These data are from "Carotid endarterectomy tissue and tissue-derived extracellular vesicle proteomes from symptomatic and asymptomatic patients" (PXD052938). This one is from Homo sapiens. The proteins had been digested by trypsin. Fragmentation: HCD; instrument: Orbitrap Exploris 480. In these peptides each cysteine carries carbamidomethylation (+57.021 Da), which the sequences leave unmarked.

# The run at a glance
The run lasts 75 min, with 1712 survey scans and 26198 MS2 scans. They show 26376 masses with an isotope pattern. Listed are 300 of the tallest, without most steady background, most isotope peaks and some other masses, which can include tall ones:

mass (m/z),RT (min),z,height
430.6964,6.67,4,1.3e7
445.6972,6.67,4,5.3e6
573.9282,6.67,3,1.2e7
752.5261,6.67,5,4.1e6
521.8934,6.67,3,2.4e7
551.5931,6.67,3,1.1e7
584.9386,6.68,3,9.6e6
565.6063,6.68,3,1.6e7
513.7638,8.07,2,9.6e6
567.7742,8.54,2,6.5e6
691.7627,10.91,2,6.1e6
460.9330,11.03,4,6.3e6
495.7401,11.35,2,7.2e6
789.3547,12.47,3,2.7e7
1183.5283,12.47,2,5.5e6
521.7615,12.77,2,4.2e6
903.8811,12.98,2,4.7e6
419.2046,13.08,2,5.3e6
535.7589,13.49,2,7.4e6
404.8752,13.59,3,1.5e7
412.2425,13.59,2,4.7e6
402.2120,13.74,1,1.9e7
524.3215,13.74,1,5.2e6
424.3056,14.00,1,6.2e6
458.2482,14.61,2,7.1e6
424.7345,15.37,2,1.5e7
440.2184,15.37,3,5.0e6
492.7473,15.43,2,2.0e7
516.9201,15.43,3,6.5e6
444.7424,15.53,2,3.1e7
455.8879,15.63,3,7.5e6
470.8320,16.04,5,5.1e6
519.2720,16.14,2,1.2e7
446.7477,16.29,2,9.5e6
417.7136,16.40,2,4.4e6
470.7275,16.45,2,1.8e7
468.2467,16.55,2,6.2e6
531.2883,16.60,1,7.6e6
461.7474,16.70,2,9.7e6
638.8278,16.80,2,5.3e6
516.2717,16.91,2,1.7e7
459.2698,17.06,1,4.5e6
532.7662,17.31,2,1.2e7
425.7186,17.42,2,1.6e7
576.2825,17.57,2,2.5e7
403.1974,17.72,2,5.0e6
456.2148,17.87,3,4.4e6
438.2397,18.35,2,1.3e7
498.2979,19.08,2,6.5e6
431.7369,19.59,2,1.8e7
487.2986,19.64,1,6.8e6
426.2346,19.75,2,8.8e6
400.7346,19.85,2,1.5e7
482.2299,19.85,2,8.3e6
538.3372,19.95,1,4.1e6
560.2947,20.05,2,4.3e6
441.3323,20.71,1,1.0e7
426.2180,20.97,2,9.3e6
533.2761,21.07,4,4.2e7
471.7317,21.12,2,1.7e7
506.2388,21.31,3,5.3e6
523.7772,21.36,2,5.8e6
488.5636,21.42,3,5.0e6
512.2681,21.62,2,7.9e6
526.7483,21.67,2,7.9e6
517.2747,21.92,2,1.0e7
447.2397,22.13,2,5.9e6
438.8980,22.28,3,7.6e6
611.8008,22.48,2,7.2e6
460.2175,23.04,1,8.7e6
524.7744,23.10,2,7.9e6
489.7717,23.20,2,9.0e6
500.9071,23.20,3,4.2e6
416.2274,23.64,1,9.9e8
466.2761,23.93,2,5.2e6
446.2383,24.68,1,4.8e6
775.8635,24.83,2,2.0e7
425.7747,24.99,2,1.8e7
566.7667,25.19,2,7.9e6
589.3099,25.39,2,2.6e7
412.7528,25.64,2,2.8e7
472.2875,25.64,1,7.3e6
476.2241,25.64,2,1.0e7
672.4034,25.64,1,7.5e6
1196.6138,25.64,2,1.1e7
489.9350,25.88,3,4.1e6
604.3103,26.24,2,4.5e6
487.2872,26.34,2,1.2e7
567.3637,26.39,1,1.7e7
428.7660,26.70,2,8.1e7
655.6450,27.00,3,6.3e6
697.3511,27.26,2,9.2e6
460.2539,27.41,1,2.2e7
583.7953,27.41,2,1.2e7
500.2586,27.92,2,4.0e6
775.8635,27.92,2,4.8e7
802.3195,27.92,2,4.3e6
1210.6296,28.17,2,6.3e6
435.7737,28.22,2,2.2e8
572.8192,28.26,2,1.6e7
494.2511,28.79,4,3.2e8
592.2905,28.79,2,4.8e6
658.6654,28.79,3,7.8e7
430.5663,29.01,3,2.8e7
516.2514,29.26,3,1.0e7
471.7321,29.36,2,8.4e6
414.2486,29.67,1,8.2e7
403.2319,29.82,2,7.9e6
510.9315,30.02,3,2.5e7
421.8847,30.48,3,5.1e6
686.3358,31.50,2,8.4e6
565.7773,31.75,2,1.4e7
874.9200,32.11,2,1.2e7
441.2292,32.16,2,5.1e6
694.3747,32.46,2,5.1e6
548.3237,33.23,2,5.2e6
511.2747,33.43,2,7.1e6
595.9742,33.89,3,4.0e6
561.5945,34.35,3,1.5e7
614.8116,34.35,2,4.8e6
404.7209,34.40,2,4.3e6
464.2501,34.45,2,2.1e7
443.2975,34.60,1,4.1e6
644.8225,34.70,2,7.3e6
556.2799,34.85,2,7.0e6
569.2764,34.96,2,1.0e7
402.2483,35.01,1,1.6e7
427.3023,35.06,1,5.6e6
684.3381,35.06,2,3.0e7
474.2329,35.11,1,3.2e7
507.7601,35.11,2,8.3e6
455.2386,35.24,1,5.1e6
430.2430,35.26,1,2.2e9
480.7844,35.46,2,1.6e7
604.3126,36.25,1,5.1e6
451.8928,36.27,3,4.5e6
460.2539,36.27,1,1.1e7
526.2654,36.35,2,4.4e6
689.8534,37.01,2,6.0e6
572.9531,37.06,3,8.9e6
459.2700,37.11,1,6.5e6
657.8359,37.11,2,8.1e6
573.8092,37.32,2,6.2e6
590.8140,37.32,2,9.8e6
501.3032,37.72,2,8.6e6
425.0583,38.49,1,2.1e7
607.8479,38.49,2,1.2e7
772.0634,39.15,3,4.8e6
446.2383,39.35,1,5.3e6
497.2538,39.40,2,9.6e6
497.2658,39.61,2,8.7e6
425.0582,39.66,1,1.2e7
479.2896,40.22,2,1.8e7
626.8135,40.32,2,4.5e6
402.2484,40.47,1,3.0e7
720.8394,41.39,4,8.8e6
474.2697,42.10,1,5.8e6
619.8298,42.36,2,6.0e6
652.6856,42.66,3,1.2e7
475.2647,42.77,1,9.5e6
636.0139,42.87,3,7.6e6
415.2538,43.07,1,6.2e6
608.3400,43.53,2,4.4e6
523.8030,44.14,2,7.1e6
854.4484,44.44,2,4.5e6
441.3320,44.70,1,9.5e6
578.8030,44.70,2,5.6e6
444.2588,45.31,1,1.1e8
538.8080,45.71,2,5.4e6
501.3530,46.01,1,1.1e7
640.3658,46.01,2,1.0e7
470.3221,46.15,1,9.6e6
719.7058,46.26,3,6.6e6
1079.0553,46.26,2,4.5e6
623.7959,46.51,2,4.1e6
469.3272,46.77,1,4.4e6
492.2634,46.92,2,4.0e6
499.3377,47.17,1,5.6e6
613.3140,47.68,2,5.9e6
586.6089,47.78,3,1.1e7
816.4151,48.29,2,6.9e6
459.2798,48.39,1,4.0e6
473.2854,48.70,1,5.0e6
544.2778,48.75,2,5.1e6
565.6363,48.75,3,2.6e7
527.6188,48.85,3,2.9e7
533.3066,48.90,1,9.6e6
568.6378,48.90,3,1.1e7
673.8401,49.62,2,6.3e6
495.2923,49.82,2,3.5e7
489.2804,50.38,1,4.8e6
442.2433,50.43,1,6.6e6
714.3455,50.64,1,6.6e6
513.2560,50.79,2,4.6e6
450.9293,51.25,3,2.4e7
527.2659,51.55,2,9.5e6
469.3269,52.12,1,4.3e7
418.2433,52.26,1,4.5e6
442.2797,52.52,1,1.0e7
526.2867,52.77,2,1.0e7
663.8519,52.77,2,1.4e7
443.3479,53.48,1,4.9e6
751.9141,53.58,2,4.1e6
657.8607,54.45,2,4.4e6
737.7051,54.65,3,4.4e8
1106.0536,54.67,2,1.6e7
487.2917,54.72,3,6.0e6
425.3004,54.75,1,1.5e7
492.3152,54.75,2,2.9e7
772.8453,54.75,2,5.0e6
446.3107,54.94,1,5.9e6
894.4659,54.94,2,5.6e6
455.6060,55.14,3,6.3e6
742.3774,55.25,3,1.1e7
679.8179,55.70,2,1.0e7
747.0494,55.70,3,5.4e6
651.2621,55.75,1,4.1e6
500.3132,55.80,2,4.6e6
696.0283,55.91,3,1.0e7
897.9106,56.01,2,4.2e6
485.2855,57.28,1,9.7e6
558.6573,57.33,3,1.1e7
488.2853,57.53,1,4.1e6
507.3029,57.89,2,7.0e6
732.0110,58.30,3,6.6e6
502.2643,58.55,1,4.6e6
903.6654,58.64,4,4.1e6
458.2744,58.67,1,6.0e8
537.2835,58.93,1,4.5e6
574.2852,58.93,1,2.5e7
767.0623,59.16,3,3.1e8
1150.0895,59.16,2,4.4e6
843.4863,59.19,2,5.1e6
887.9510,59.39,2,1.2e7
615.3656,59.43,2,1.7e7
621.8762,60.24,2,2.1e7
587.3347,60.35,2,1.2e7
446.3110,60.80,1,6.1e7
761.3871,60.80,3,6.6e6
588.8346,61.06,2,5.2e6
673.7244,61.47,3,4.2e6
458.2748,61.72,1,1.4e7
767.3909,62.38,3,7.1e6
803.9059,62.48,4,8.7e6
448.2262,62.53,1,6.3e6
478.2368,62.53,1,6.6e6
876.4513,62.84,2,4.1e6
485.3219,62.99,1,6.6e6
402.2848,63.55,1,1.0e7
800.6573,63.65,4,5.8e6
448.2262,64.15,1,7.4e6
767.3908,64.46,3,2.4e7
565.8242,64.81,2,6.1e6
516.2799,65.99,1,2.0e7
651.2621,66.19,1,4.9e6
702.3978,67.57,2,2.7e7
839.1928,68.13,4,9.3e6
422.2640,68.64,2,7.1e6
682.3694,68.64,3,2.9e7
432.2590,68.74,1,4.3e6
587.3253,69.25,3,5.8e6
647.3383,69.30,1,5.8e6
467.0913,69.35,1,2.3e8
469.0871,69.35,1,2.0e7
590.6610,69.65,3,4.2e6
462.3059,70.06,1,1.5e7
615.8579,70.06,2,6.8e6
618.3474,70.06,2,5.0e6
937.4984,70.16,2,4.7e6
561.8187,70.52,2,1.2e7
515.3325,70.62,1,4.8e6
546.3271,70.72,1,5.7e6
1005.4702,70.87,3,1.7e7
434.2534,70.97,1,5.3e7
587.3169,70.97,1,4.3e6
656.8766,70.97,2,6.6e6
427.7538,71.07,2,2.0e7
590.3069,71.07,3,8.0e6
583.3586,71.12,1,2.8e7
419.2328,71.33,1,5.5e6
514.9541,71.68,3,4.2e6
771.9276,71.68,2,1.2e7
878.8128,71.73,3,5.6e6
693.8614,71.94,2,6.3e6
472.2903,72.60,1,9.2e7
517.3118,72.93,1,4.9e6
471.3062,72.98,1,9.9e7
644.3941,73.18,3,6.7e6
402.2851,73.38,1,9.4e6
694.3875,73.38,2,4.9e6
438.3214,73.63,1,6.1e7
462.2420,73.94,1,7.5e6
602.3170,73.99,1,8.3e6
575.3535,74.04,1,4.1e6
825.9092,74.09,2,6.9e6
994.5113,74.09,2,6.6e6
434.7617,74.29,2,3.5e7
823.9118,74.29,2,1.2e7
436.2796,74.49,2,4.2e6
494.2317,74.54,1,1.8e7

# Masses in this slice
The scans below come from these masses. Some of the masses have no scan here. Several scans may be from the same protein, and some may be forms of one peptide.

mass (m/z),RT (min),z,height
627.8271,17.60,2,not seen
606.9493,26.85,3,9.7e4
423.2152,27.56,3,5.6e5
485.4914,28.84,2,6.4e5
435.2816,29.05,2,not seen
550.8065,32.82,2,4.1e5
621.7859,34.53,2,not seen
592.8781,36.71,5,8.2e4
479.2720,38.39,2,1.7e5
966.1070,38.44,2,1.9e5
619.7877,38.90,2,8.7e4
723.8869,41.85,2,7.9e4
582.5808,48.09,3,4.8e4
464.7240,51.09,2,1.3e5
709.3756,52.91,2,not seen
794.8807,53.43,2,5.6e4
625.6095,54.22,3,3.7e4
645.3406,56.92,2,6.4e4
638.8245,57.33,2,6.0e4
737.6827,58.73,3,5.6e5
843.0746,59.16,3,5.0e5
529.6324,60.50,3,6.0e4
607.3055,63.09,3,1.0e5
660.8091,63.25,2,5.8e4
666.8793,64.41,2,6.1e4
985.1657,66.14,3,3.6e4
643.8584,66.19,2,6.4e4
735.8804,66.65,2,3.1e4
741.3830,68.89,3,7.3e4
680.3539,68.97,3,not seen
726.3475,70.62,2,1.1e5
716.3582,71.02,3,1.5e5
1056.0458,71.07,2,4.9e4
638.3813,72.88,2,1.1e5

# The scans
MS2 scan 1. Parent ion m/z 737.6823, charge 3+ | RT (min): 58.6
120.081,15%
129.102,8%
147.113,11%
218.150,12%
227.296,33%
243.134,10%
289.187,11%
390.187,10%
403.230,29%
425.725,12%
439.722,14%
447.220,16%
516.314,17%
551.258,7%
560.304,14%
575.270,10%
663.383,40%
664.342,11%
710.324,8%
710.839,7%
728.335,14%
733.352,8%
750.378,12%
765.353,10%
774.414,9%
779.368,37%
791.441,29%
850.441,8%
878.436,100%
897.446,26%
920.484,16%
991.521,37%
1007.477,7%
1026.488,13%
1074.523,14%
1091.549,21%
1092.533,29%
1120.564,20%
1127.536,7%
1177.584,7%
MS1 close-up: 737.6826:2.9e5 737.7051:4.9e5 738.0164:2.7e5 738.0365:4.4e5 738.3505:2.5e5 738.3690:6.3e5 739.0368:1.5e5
Best hit: EGFGHLSPTGTTEFW(kyn)LGNEK
Chance of being right: 40%
Assignments: 120.081 = immonium F; 129.102 = y1-H2O; 147.113 = y1; 447.220 = y4; 560.304 = y5; 710.324 = b7-H2O; 728.335 = b7; 733.352 = y6-NH3; 750.378 = y6; 897.446 = y7; 1026.488 = y8; 1127.536 = y9

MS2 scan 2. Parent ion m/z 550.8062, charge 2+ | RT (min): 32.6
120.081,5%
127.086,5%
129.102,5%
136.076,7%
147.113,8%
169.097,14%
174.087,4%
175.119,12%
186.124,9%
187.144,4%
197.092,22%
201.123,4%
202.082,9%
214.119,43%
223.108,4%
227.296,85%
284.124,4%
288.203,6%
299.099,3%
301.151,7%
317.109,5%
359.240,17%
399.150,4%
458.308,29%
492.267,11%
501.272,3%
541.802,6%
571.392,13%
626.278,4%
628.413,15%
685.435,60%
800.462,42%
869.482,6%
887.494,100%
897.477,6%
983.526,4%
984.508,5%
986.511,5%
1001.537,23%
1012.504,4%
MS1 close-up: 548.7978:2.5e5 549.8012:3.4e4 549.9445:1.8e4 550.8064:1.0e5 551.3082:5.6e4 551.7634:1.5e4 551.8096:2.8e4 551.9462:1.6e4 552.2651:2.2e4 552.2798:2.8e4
Best hit: VNSDGGLVALR
Chance of being right: 99%
Assignments: 174.087 = internal NS-CO; 175.119 = y1; 186.124 = a2; 197.092 = b2-NH3; 202.082 = internal NS; 214.119 = b2; 284.124 = b3-NH3; 288.203 = y2; 299.099 = internal NSD-H2O; 301.151 = b3; 317.109 = internal NSD; 359.240 = y3; 399.150 = b4-NH3; 458.308 = y4; 492.267 = y10-H2O++; 501.272 = y10++; 541.802 = p-H2O++; 571.392 = y5; 626.278 = b7-NH3; 628.413 = y6; 685.435 = y7; 800.462 = y8; 869.482 = y9-H2O; 887.494 = y9; 983.526 = y10-H2O; 984.508 = y10-NH3; 1001.537 = y10

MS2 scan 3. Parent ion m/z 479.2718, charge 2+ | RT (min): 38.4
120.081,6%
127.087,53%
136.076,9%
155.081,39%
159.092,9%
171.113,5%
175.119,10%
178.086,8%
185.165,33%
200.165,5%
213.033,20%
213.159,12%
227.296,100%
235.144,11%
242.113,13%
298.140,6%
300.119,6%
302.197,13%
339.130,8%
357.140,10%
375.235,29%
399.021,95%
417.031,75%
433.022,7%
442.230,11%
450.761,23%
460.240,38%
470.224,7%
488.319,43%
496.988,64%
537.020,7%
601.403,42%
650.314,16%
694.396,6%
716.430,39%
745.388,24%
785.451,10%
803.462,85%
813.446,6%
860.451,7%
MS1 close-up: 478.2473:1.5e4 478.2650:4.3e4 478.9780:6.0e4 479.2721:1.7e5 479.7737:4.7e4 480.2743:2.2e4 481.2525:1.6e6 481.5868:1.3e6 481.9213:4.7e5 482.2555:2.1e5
Best hit: GPSDLLTVR
Chance of being right: 99%
Assignments: 127.087 = a2; 155.081 = b2; 175.119 = y1; 242.113 = b3; 300.119 = internal PSD; 339.130 = b4-H2O; 357.140 = b4; 375.235 = y3; 442.230 = a5; 450.761 = y8++; 470.224 = b5; 488.319 = y4; 601.403 = y5; 716.430 = y6; 785.451 = y7-H2O; 803.462 = y7

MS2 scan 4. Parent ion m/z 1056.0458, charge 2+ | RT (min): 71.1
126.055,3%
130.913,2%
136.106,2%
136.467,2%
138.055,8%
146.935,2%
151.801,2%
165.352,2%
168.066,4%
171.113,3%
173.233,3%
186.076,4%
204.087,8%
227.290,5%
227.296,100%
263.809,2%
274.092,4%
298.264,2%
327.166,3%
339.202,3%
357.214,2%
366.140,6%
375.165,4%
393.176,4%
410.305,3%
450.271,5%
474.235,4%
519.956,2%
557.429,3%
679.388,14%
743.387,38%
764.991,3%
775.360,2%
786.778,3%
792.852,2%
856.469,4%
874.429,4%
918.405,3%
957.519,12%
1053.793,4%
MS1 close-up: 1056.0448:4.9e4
Best hit: SAFSVGLETYVTIPNM(ox)PIR
Chance of being right: 30%
Assignments: 357.214 = internal SVGL; 375.165 = b4-H2O; 393.176 = b4; 474.235 = b5-H2O; 679.388 = y6-CH4SO; 743.387 = y6; 856.469 = y7; 874.429 = b9-H2O; 957.519 = y8

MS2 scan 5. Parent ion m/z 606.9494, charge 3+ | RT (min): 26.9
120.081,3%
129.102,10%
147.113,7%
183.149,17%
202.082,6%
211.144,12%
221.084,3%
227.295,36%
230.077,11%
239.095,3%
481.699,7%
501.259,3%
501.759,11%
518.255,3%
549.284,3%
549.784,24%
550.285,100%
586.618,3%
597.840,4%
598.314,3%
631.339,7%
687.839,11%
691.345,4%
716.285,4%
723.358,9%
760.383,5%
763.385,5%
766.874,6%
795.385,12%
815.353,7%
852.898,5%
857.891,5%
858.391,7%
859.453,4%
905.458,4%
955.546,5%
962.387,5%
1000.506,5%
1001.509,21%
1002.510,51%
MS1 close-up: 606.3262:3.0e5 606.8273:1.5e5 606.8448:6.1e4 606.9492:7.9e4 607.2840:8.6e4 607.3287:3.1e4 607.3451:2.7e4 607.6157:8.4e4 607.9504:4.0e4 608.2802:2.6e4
Best hit: NDGSAERPYFM(ox)SSTLK
Chance of being right: 90%
Assignments: 120.081 = immonium F; 129.102 = y1-H2O; 147.113 = y1; 202.082 = a2; 230.077 = b2; 687.839 = y11++; 723.358 = y12++; 763.385 = y14-CH4SO++; 766.874 = y13++; 795.385 = y14++; 852.898 = y15++
Probable second peptide in the scan: EERGDEVM(ox)VELAENGK (3+), giving 518.255 = y5; 631.339 = y6; 716.285 = b6; 760.383 = y7; 815.353 = b7; 859.453 = y8; 962.387 = b8

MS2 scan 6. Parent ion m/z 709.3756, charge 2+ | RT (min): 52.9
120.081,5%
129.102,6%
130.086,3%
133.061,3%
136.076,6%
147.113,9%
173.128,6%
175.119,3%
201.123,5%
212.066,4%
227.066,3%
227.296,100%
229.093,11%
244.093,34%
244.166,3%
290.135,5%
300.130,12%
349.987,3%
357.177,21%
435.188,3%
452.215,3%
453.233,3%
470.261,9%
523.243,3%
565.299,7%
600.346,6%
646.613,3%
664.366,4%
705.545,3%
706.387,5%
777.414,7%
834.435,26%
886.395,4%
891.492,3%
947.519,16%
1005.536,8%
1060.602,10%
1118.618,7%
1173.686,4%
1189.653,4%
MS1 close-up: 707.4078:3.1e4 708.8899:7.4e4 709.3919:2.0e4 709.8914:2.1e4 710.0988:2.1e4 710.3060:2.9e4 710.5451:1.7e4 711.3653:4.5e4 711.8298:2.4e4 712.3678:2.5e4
Best hit: NNALNQVVLW(kyn)DK
Chance of being right: 90%
Assignments: 129.102 = y1-H2O; 130.086 = y1-NH3; 147.113 = y1; 212.066 = b2-NH3; 229.093 = b2; 300.130 = b3; 435.188 = y3-NH3; 452.215 = y3; 565.299 = y4; 664.366 = y5; 891.492 = y7; 1005.536 = y8; 1118.618 = y9; 1189.653 = y10

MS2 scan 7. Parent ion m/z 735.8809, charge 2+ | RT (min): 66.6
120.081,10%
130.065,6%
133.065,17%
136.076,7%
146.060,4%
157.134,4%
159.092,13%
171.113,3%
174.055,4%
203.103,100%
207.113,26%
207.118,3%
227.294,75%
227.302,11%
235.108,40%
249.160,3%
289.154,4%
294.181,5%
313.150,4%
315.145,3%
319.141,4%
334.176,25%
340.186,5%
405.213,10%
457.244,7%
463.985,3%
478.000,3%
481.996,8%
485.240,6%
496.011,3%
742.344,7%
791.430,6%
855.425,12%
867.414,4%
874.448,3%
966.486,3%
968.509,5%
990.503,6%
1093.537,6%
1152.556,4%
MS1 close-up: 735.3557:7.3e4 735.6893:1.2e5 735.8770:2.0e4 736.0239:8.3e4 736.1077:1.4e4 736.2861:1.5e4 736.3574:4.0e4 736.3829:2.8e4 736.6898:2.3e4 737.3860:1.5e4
Best hit: EPIYIITEFM(ox)AK
Chance of being right: 90%
Assignments: 120.081 = immonium F; 136.076 = immonium Y; 340.186 = b3; 485.240 = b4-H2O; 742.344 = y6; 791.430 = y7-CH4SO; 855.425 = y7; 968.509 = y8

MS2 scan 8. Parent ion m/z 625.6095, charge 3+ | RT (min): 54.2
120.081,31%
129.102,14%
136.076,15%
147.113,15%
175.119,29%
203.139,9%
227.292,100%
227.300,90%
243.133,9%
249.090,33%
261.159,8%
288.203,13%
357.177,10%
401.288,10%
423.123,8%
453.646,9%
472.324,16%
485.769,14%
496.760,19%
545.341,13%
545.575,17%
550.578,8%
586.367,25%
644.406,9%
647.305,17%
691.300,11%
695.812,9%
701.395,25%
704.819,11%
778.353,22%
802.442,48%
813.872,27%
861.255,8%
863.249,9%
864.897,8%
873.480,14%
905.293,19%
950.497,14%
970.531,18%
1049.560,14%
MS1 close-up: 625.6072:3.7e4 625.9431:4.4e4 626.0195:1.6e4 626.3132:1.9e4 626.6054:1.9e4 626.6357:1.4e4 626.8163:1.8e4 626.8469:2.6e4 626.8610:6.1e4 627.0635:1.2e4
Best hit: M(ox)TAFDADDPATDNALLR with a sodium ion in place of a proton (+21.982 Da); the site is not settled
Chance of being right: 90%
Assignments: 120.081 = immonium F; 175.119 = y1; 249.090 = b2; 288.203 = y2; 401.288 = y3; 472.324 = y4; 485.769 = y9++; 586.367 = y5; 647.305 = y12++; 695.812 = y13-H2O++; 701.395 = y6; 704.819 = y13++; 778.353 = y14++; 802.442 = y7; 813.872 = y15++; 873.480 = y8; 905.293 = b8; 970.531 = y9

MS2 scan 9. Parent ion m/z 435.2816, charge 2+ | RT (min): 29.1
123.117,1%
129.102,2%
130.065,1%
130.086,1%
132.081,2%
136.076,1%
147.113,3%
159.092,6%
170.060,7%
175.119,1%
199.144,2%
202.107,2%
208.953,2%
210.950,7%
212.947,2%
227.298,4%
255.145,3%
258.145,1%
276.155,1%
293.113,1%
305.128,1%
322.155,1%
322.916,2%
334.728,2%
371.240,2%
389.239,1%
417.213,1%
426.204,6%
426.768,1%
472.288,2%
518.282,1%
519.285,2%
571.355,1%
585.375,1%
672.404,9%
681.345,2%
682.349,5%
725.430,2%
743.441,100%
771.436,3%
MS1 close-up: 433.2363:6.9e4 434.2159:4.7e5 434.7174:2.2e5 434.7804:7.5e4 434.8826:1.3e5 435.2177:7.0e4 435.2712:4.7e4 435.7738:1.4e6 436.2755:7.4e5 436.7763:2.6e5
Best hit: KGVISIPR
Chance of being right: 75%
Assignments: 175.119 = y1; 255.145 = y2-NH3; 371.240 = y7++; 426.768 = p-NH3++; 472.288 = y4; 585.375 = y5

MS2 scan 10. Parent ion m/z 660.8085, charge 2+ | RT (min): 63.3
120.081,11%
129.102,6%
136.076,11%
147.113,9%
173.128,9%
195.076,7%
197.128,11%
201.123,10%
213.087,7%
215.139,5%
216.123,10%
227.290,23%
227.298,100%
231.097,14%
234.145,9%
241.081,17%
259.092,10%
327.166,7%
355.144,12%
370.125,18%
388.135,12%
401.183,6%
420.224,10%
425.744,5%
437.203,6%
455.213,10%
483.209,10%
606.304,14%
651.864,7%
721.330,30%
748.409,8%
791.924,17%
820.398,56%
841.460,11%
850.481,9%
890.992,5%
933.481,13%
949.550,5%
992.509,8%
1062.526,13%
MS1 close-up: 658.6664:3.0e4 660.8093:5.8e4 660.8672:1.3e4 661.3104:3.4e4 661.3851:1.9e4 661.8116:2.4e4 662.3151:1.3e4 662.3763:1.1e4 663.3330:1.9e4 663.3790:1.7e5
Best hit: EEEIVDWWSK
Chance of being right: 99%
Assignments: 129.102 = y1-H2O; 147.113 = y1; 231.097 = a2; 234.145 = y2; 241.081 = b2-H2O; 259.092 = b2; 370.125 = b3-H2O; 388.135 = b3; 401.183 = internal VDW; 420.224 = y3; 483.209 = b4-H2O; 606.304 = y4; 721.330 = y5; 820.398 = y6; 933.481 = y7; 1062.526 = y8

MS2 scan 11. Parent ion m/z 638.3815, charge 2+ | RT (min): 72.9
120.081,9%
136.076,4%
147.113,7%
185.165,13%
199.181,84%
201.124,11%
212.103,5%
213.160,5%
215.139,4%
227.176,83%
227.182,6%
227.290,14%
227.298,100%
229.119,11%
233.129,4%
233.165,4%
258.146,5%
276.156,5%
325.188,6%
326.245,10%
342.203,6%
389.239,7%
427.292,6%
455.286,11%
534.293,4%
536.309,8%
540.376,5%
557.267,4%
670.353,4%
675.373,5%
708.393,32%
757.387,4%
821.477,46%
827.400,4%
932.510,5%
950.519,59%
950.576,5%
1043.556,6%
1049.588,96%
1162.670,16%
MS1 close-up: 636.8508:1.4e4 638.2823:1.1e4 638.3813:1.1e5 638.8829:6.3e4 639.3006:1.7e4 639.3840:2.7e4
Best hit: ILVELATFLEK
Chance of being right: 99%
Assignments: 120.081 = immonium F; 147.113 = y1; 185.165 = internal LV-CO; 199.181 = a2; 201.124 = internal VE-CO; 213.160 = internal LV; 227.176 = b2; 229.119 = internal VE; 258.146 = y2-H2O; 276.156 = y2; 326.245 = b3; 342.203 = internal LVE; 389.239 = y3; 427.292 = a4; 455.286 = b4; 536.309 = y4; 708.393 = y6; 821.477 = y7; 932.510 = y8-H2O; 950.519 = y8; 1049.588 = y9; 1162.670 = y10

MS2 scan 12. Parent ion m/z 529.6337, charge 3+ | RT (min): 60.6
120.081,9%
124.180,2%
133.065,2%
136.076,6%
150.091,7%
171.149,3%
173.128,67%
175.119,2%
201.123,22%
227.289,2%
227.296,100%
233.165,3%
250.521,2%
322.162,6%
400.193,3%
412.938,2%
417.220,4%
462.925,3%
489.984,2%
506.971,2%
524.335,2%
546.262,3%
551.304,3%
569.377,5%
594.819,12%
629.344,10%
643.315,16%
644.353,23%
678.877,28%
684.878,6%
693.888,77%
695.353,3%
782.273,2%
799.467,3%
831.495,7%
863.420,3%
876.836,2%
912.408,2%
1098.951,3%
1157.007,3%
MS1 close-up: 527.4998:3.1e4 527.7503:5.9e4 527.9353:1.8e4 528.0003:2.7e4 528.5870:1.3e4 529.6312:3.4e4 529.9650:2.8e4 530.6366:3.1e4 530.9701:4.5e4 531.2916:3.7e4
Best hit: unassigned

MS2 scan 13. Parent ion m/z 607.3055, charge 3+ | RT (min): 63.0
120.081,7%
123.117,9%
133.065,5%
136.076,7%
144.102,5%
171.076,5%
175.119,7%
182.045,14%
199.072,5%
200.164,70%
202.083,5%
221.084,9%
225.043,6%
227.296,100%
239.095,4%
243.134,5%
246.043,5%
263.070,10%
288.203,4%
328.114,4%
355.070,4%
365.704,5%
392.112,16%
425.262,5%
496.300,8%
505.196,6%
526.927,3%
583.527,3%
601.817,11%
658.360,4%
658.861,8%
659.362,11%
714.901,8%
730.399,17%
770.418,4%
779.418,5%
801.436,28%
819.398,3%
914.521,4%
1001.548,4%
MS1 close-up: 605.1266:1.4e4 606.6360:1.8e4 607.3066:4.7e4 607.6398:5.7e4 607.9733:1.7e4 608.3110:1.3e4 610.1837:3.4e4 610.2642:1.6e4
Best hit: DM(ox)ELLSNSLAAYAHIR
Chance of being right: 99%
Assignments: 136.076 = immonium Y; 175.119 = y1; 199.072 = b2-CH4SO; 263.070 = b2; 288.203 = y2; 328.114 = b3-CH4SO; 365.704 = y6++; 392.112 = b3; 425.262 = y3; 496.300 = y4; 505.196 = b4; 601.817 = y11++; 658.360 = y12++; 659.362 = y5; 714.901 = y13++; 730.399 = y6; 770.418 = y14-H2O++; 779.418 = y14++; 801.436 = y7; 914.521 = y8; 1001.548 = y9

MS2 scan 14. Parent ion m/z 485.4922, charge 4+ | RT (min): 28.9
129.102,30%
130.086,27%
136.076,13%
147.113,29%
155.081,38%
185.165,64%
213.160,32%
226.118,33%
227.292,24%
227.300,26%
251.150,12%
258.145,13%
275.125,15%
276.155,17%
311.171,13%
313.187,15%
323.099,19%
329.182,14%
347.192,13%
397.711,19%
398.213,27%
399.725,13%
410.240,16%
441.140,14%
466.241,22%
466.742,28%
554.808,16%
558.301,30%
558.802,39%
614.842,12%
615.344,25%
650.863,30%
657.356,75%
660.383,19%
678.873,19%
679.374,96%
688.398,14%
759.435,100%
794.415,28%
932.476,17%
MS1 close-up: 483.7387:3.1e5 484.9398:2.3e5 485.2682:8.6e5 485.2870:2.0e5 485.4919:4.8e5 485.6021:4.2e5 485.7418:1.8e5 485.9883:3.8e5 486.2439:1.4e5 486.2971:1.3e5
Best hit: unidentified

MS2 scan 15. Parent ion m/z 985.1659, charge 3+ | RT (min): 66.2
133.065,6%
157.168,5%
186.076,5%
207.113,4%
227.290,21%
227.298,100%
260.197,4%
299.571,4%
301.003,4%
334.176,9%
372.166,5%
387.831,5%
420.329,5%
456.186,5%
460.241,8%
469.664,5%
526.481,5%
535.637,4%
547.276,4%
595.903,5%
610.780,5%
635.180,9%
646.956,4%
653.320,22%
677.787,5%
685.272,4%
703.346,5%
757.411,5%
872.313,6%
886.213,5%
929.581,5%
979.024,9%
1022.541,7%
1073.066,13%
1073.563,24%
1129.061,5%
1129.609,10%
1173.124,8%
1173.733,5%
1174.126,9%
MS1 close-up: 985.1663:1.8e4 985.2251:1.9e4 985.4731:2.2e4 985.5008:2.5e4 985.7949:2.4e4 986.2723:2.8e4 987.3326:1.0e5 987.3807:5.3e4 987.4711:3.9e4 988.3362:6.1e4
Best hit: NFQM(ox)ASITSPSLVVECGGERVESVVIK at M+1
Chance of being right: 90%
Assignments: 260.197 = y2; 372.166 = b3-H2O; 929.581 = y8; 979.024 = y18++; 1022.541 = y19++; 1073.066 = y20++; 1073.563 = y20++ M+1; 1129.609 = y21++; 1173.124 = y22++

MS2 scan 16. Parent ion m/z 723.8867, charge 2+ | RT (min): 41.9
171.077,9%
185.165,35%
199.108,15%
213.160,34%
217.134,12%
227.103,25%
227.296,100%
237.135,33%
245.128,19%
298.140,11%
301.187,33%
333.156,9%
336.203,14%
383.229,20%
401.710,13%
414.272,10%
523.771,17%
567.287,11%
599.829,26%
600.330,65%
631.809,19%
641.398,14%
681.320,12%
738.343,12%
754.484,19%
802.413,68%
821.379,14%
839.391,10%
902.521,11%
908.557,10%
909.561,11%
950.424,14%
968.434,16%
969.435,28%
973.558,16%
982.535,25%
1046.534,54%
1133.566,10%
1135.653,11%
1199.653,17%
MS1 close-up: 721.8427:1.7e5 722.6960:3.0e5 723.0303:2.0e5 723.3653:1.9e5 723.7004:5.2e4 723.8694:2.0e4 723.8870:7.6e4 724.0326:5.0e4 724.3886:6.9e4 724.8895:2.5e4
Best hit: VLTSPFPASGM(ox)PVK
Chance of being right: 55%
Next best: VLTSPFPASGMP(ox)VK, probability 10%; VLTSPFP(ox)ASGMPVK, probability 10%
Assignments, taking the likeliest candidate: 185.165 = a2; 213.160 = b2; 383.229 = b4-H2O; 401.710 = y8++; 523.771 = y10++; 567.287 = y11++; 802.413 = y8; 982.535 = y10-CH4SO; 1046.534 = y10; 1133.566 = y11

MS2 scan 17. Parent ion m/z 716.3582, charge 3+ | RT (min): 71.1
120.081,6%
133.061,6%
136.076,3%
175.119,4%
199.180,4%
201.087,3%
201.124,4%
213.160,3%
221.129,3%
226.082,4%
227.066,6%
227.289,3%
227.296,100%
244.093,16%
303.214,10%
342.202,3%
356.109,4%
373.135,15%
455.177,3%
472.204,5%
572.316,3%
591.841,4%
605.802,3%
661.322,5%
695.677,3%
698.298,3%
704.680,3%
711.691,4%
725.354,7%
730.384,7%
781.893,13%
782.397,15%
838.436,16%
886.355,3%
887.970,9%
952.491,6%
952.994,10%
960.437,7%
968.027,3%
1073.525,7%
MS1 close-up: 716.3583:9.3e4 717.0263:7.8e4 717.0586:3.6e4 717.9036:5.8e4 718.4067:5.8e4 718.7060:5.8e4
Best hit: DQEVLLQTFLDDASPGDKR
Chance of being right: 99%
Assignments: 120.081 = immonium F; 175.119 = y1; 213.160 = internal VL; 226.082 = b2-H2O; 227.066 = b2-NH3; 244.093 = b2; 303.214 = y2; 342.202 = internal EVL; 356.109 = b3-NH3; 373.135 = b3; 455.177 = b4-NH3; 472.204 = b4; 572.316 = y5; 661.322 = y12++; 725.354 = y13++; 730.384 = y7; 781.893 = y14++; 782.397 = y14++ M+1; 838.436 = y15++; 887.970 = y16++; 952.491 = y17++; 952.994 = y17++ M+1; 960.437 = y9; 1073.525 = y10

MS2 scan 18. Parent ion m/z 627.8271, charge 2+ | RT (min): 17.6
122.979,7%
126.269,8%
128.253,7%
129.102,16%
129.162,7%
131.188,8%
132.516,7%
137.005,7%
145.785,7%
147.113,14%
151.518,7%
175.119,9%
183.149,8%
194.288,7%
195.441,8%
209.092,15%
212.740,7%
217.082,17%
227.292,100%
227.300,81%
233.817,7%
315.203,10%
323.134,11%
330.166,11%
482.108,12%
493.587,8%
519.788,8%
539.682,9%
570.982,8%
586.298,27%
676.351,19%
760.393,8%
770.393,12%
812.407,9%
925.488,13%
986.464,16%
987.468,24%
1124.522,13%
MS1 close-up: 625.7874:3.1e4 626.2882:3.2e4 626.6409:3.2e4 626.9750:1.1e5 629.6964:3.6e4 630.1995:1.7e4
Best hit: SEILAHW(ox)SPAK
Chance of being right: 35%
Assignments: 129.102 = y1-H2O; 147.113 = y1; 217.082 = b2; 315.203 = y3; 330.166 = b3; 519.788 = y9++; 586.298 = y5-H2O; 812.407 = y7; 925.488 = y8

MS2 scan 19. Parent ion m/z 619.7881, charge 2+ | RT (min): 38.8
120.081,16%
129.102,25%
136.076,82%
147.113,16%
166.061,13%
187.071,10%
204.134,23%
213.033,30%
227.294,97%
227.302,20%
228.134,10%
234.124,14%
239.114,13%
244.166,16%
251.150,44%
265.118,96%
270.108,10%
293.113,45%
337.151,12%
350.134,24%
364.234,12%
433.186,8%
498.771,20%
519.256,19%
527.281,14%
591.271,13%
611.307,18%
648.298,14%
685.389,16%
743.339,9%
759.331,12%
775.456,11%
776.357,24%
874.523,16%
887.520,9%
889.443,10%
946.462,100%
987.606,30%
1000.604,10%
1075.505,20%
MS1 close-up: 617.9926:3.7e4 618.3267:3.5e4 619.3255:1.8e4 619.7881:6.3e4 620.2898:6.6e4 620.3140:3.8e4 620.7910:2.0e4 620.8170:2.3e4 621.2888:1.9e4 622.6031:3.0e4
Best hit: YEGLQEWEGK
Chance of being right: 99%
Assignments: 129.102 = y1-H2O; 136.076 = immonium Y; 147.113 = y1; 187.071 = internal EG; 204.134 = y2; 265.118 = a2; 293.113 = b2; 350.134 = b3; 519.256 = y4; 591.271 = b5; 648.298 = y5; 759.331 = y6-NH3; 776.357 = y6; 889.443 = y7; 946.462 = y8; 1075.505 = y9

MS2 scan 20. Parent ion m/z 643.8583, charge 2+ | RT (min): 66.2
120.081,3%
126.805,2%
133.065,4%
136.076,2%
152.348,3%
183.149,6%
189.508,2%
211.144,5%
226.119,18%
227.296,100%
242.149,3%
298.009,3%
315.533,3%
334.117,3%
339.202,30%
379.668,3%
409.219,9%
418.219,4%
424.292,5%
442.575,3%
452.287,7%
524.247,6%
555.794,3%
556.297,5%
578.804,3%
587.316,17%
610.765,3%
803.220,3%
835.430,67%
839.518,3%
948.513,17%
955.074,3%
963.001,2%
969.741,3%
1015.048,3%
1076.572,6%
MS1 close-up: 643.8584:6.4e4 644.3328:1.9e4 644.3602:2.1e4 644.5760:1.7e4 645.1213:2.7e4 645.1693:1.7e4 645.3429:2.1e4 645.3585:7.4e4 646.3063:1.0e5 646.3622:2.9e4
Best hit: LPQLPITN(deam)FSR
Chance of being right: 99%
Assignments: 120.081 = immonium F; 183.149 = a2; 211.144 = b2; 226.119 = internal PQ; 242.149 = internal QL; 339.202 = b3; 409.219 = y3; 418.219 = y7++; 424.292 = a4; 452.287 = b4; 524.247 = y4; 578.804 = y10-NH3++; 587.316 = y10++; 835.430 = y7; 948.513 = y8; 1076.572 = y9

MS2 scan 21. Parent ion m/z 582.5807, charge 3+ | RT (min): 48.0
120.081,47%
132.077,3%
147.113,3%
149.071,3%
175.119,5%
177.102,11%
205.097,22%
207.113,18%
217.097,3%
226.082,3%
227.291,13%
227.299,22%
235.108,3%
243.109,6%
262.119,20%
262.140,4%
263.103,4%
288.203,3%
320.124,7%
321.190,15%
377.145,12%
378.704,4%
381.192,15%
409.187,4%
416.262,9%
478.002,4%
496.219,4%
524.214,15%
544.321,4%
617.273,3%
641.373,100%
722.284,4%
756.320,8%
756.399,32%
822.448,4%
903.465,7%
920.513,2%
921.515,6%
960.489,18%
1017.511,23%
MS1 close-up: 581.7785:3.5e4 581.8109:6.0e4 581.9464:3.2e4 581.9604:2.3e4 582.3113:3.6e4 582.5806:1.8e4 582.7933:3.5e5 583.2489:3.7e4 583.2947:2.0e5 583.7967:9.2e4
Best hit: SFDYHQFVDETN(deam)DK
Chance of being right: 70%
Assignments: 120.081 = immonium F; 147.113 = y1; 207.113 = a2; 217.097 = b2-H2O; 235.108 = b2; 262.140 = y2; 617.273 = y10++; 722.284 = y6; 756.320 = y12++

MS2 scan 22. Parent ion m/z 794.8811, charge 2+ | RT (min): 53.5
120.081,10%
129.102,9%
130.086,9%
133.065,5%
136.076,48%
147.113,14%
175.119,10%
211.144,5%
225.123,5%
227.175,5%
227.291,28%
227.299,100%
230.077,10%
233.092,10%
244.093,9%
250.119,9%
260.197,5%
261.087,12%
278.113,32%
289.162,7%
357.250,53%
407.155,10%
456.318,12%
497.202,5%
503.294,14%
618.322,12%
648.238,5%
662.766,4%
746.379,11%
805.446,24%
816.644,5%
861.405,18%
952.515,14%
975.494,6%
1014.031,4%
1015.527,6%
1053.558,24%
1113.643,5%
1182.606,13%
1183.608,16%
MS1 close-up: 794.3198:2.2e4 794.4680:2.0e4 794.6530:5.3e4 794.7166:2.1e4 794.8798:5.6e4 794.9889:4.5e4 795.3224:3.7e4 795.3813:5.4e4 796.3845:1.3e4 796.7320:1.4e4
Best hit: YNEETFGYEVPIK
Chance of being right: 99%
Assignments: 120.081 = immonium F; 129.102 = y1-H2O; 130.086 = y1-NH3; 136.076 = immonium Y; 147.113 = y1; 211.144 = internal PI; 244.093 = internal NE; 250.119 = a2; 260.197 = y2; 261.087 = b2-NH3; 278.113 = b2; 357.250 = y3; 407.155 = b3; 456.318 = y4; 497.202 = internal FGYE; 805.446 = y7; 952.515 = y8; 1053.558 = y9; 1182.606 = y10; 1183.608 = y10 M+1

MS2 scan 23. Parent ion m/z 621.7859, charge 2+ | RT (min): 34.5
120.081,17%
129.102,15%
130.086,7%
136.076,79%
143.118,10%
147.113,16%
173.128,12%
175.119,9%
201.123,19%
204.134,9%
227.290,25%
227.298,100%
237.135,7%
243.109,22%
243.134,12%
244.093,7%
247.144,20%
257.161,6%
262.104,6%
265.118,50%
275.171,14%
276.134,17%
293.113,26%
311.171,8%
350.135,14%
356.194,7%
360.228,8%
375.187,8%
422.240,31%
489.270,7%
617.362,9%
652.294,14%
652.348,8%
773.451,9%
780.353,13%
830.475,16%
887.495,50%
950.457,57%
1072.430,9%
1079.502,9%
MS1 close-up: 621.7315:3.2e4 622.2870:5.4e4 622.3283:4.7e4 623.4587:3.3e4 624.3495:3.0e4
Against scan 19, the neutral mass is about 4.00 Da heavier. Shared peaks include scan 19's b2, b3, y1 and y2. Moved by the same mass: scan 19's y5 to 652.294, y6 to 780.353, y8 to 950.457, y9 to 1079.502.
Best hit: YEGLQEW(kyn)EGK
Chance of being right: 85%
Assignments: 129.102 = y1-H2O; 130.086 = y1-NH3; 136.076 = immonium Y; 147.113 = y1; 204.134 = y2; 265.118 = a2; 293.113 = b2; 350.135 = b3; 652.294 = y5; 780.353 = y6; 950.457 = y8; 1079.502 = y9

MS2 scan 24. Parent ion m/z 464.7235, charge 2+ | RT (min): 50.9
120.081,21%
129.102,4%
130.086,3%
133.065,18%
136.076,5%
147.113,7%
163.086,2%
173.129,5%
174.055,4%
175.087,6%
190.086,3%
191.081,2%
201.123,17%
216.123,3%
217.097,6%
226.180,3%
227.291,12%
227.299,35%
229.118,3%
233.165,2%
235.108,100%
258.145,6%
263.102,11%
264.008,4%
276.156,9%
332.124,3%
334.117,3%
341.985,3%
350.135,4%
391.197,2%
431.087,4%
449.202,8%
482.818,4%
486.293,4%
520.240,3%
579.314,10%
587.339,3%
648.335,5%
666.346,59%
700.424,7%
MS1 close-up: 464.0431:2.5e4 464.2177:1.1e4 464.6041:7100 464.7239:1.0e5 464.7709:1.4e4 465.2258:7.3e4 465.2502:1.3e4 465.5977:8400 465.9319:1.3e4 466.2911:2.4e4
Best hit: DFSLW(kyn)EK
Chance of being right: 90%
Assignments: 120.081 = immonium F; 129.102 = y1-H2O; 130.086 = y1-NH3; 147.113 = y1; 173.129 = internal SL-CO; 201.123 = internal SL; 235.108 = a2; 258.145 = y2-H2O; 263.102 = b2; 276.156 = y2; 332.124 = b3-H2O; 350.135 = b3; 391.197 = internal SLW(kyn); 449.202 = y3-NH3; 520.240 = internal SLW(kyn)E; 579.314 = y4; 648.335 = y5-H2O; 666.346 = y5

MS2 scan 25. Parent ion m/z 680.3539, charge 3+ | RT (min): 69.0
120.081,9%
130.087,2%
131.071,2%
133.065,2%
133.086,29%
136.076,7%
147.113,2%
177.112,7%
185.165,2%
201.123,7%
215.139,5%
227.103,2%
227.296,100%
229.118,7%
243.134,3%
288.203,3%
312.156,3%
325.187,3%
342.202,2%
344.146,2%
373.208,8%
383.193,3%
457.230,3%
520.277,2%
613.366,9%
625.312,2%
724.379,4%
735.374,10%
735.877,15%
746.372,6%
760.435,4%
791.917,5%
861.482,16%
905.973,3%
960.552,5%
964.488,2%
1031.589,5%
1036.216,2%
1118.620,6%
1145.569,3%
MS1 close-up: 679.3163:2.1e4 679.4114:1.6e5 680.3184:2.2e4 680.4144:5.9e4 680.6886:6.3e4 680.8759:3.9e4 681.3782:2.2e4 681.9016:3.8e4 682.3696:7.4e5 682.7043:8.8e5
Best hit: LDLDIPVQHYVPEFPEK
Chance of being right: 99%
Assignments: 120.081 = immonium F; 130.087 = y1-NH3; 136.076 = immonium Y; 147.113 = y1; 201.123 = a2; 229.118 = b2; 325.187 = internal PVQ; 342.202 = b3; 344.146 = internal DLD; 373.208 = y3; 457.230 = b4; 520.277 = y4; 625.312 = internal PVQHY; 724.379 = internal PVQHYV; 735.374 = y12++; 735.877 = y12++ M+1; 746.372 = y6; 791.917 = y13++; 905.973 = y15++; 1145.569 = y9

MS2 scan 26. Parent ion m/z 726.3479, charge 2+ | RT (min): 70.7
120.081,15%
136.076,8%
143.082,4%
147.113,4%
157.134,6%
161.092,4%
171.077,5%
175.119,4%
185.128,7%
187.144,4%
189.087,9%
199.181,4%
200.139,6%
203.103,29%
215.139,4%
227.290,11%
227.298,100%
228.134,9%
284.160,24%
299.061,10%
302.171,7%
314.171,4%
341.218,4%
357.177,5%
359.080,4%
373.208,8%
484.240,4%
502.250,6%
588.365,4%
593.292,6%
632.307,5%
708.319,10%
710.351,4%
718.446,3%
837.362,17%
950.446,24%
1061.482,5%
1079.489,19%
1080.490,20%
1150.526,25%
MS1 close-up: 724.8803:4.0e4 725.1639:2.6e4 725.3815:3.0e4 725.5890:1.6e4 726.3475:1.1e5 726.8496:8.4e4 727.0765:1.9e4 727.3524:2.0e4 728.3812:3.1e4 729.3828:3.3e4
Best hit: STLAEIEDW(diox)LDK
Chance of being right: 85%
Assignments: 147.113 = y1; 157.134 = internal LA-CO; 161.092 = a2; 171.077 = b2-H2O; 185.128 = internal LA; 187.144 = internal TL-CO; 189.087 = b2; 215.139 = internal TL; 284.160 = b3-H2O; 302.171 = b3; 314.171 = internal LAE; 373.208 = b4; 484.240 = b5-H2O; 502.250 = b5; 593.292 = y4; 632.307 = y10++; 708.319 = y5; 837.362 = y6; 950.446 = y7; 1061.482 = y8-H2O; 1079.489 = y8; 1080.490 = y8 M+1; 1150.526 = y9

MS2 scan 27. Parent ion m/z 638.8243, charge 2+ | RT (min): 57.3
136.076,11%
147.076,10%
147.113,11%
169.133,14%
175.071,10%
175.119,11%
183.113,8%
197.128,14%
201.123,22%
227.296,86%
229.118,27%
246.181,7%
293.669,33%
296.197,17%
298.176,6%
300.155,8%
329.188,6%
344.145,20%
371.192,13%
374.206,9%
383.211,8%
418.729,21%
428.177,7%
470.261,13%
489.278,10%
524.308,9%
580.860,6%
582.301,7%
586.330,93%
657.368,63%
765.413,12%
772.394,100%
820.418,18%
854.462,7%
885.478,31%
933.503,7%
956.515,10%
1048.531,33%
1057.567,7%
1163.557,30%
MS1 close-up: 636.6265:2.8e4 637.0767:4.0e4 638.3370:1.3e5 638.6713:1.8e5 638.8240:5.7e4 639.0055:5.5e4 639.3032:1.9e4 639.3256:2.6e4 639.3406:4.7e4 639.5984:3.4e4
Best hit: IDDIW(diox)NLEVK
Chance of being right: 85%
Assignments: 147.113 = y1; 201.123 = a2; 229.118 = b2; 246.181 = y2; 344.145 = b3; 820.418 = y6; 933.503 = y7; 1048.531 = y8; 1163.557 = y9

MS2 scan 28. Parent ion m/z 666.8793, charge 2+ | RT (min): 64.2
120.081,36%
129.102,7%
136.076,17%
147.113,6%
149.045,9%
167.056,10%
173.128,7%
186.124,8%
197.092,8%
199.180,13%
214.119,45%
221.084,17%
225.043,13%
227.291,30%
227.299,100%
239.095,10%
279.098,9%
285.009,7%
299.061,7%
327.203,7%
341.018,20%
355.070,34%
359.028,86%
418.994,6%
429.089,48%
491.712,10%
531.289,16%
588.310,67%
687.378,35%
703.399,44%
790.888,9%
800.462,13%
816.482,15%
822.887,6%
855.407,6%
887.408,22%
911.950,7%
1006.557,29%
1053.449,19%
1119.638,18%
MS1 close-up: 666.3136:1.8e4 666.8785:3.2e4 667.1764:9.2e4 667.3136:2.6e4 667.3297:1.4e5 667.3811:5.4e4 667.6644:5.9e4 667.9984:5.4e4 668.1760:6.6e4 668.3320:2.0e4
Best hit: VNIW(kyn)LGLSAVEK
Chance of being right: 90%
Assignments: 129.102 = y1-H2O; 147.113 = y1; 186.124 = a2; 197.092 = b2-NH3; 214.119 = b2; 327.203 = b3; 531.289 = internal NIW(kyn)L; 687.378 = b6; 703.399 = y7; 800.462 = b7; 816.482 = y8; 1006.557 = y9; 1119.638 = y10

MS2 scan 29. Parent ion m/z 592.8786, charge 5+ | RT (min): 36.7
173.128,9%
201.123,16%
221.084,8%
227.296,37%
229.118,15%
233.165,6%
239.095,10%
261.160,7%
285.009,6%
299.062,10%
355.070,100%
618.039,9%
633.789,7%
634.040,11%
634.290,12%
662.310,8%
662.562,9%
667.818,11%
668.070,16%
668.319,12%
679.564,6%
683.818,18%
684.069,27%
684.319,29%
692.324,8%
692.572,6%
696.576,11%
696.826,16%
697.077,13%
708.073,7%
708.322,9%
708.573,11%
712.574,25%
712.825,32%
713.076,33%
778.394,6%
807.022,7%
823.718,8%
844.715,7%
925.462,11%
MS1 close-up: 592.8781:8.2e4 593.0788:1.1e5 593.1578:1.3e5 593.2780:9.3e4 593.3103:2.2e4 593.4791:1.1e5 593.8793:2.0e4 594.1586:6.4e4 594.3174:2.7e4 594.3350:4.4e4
Best hit: IDSLLENDRQQTHM(ox)LDVM(ox)QDHFSR
Chance of being right: 60%
Assignments: 201.123 = a2; 229.118 = b2; 807.022 = y19+++; 844.715 = y20+++

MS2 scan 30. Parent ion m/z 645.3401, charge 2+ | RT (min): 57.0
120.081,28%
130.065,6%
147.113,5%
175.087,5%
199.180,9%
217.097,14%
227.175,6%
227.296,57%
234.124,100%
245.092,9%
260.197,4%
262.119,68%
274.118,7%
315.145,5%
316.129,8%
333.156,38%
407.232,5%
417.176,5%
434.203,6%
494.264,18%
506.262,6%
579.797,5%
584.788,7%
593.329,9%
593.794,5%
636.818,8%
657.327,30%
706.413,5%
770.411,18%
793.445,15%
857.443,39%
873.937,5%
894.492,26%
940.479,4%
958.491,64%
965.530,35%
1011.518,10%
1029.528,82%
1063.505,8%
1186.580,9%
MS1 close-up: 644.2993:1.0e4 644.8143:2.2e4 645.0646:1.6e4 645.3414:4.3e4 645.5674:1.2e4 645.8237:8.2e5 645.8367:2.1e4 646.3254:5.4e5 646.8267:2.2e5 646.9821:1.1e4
Best hit: not identified

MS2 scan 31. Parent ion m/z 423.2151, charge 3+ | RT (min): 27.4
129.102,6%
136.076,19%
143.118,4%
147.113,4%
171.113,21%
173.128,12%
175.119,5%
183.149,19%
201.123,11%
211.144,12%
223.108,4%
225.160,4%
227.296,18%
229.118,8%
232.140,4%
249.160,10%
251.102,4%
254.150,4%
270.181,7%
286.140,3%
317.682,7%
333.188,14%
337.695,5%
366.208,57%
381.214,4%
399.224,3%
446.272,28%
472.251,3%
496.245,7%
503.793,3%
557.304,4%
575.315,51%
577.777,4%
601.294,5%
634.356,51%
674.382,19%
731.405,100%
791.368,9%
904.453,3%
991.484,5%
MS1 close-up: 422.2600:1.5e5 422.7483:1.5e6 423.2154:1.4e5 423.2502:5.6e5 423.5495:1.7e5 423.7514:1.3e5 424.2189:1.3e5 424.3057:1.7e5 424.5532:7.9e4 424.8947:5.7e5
Best hit: IYSLW(kyn)EHSTK
Chance of being right: 40%
Assignments: 129.102 = y1-H2O; 136.076 = immonium Y; 147.113 = y1; 249.160 = a2; 472.251 = y4; 496.245 = y8++; 577.777 = y9++; 601.294 = y5; 791.368 = y6; 904.453 = y7; 991.484 = y8

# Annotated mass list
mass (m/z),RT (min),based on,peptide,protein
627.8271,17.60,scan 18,SEILAHW(ox)SPAK (only a guess),"APOB, if the peptide is right"
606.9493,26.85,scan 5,NDGSAERPYFM(ox)SSTLK,SLC44A2
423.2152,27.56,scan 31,IYSLW(kyn)EHSTK (only a guess),"APOB, if the peptide is right"
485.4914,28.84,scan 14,unknown,-
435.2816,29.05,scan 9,KGVISIPR (uncertain),"APOB, if the peptide is right"
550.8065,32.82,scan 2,VNSDGGLVALR,CDH13
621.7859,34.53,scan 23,YEGLQEW(kyn)EGK,APOB
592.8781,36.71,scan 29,IDSLLENDRQQTHM(ox)LDVM(ox)QDHFSR (uncertain),"CLU, if the peptide is right"
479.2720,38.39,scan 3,GPSDLLTVR,SULF1
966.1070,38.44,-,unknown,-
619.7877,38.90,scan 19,YEGLQEWEGK,APOB
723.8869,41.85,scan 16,VLTSPFPASGM(ox)PVK (uncertain),"COL8A2, if the peptide is right"
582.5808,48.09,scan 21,SFDYHQFVDETN(deam)DK (uncertain),"APOB, if the peptide is right"
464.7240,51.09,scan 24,DFSLW(kyn)EK,APOB
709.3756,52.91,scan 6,NNALNQVVLW(kyn)DK,SPCS3
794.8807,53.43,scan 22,YNEETFGYEVPIK,MLEC
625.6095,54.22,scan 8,"M(ox)TAFDADDPATDNALLR, carrying a sodium ion in place of a proton (+21.982 Da) at an undetermined site",CDH13
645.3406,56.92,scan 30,unknown,-
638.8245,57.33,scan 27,IDDIW(diox)NLEVK,APOB
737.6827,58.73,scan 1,EGFGHLSPTGTTEFW(kyn)LGNEK (only a guess),"FGG, if the peptide is right"
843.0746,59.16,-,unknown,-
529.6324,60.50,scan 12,unknown,-
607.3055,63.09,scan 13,DM(ox)ELLSNSLAAYAHIR,EVA1B
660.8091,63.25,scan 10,EEEIVDWWSK,MYOF
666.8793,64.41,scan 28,VNIW(kyn)LGLSAVEK,MYOF
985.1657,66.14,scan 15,NFQM(ox)ASITSPSLVVECGGERVESVVIK at M+1,MYOF
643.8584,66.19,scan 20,LPQLPITN(deam)FSR,FLNA
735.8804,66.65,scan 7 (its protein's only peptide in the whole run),EPIYIITEFM(ox)AK,HCK (rests on one peptide)
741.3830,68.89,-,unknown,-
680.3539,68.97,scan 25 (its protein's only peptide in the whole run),LDLDIPVQHYVPEFPEK,LACTB (rests on one peptide)
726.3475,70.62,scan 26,STLAEIEDW(diox)LDK,MYOF
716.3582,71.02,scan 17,DQEVLLQTFLDDASPGDKR,APOB
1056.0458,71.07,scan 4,SAFSVGLETYVTIPNM(ox)PIR (only a guess),"ADIPOQ, if the peptide is right"
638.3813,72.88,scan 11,ILVELATFLEK,MYOF

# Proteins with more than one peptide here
- Scans 2 and 8: 2 peptides of Cadherin-13 (CDH13, P55290). These scans cover residues 75-85 and 267-283 of its 713 residues.
- Scans 10, 11, 15, 26 and 28: 5 peptides of Myoferlin (MYOF, Q9NZM1). These scans cover residues 537-547, 749-760, 836-847, 1318-1344 and 1447-1456 of its 2061 residues.
- Scans 17, 19, 23, 24 and 27: 4 peptides of Apolipoprotein B-100 (APOB, P04114). These scans cover residues 540-558, 3149-3155, 3538-3547 and 3964-3973 of its 4563 residues. Scans 9, 18, 21 and 31 may belong here too.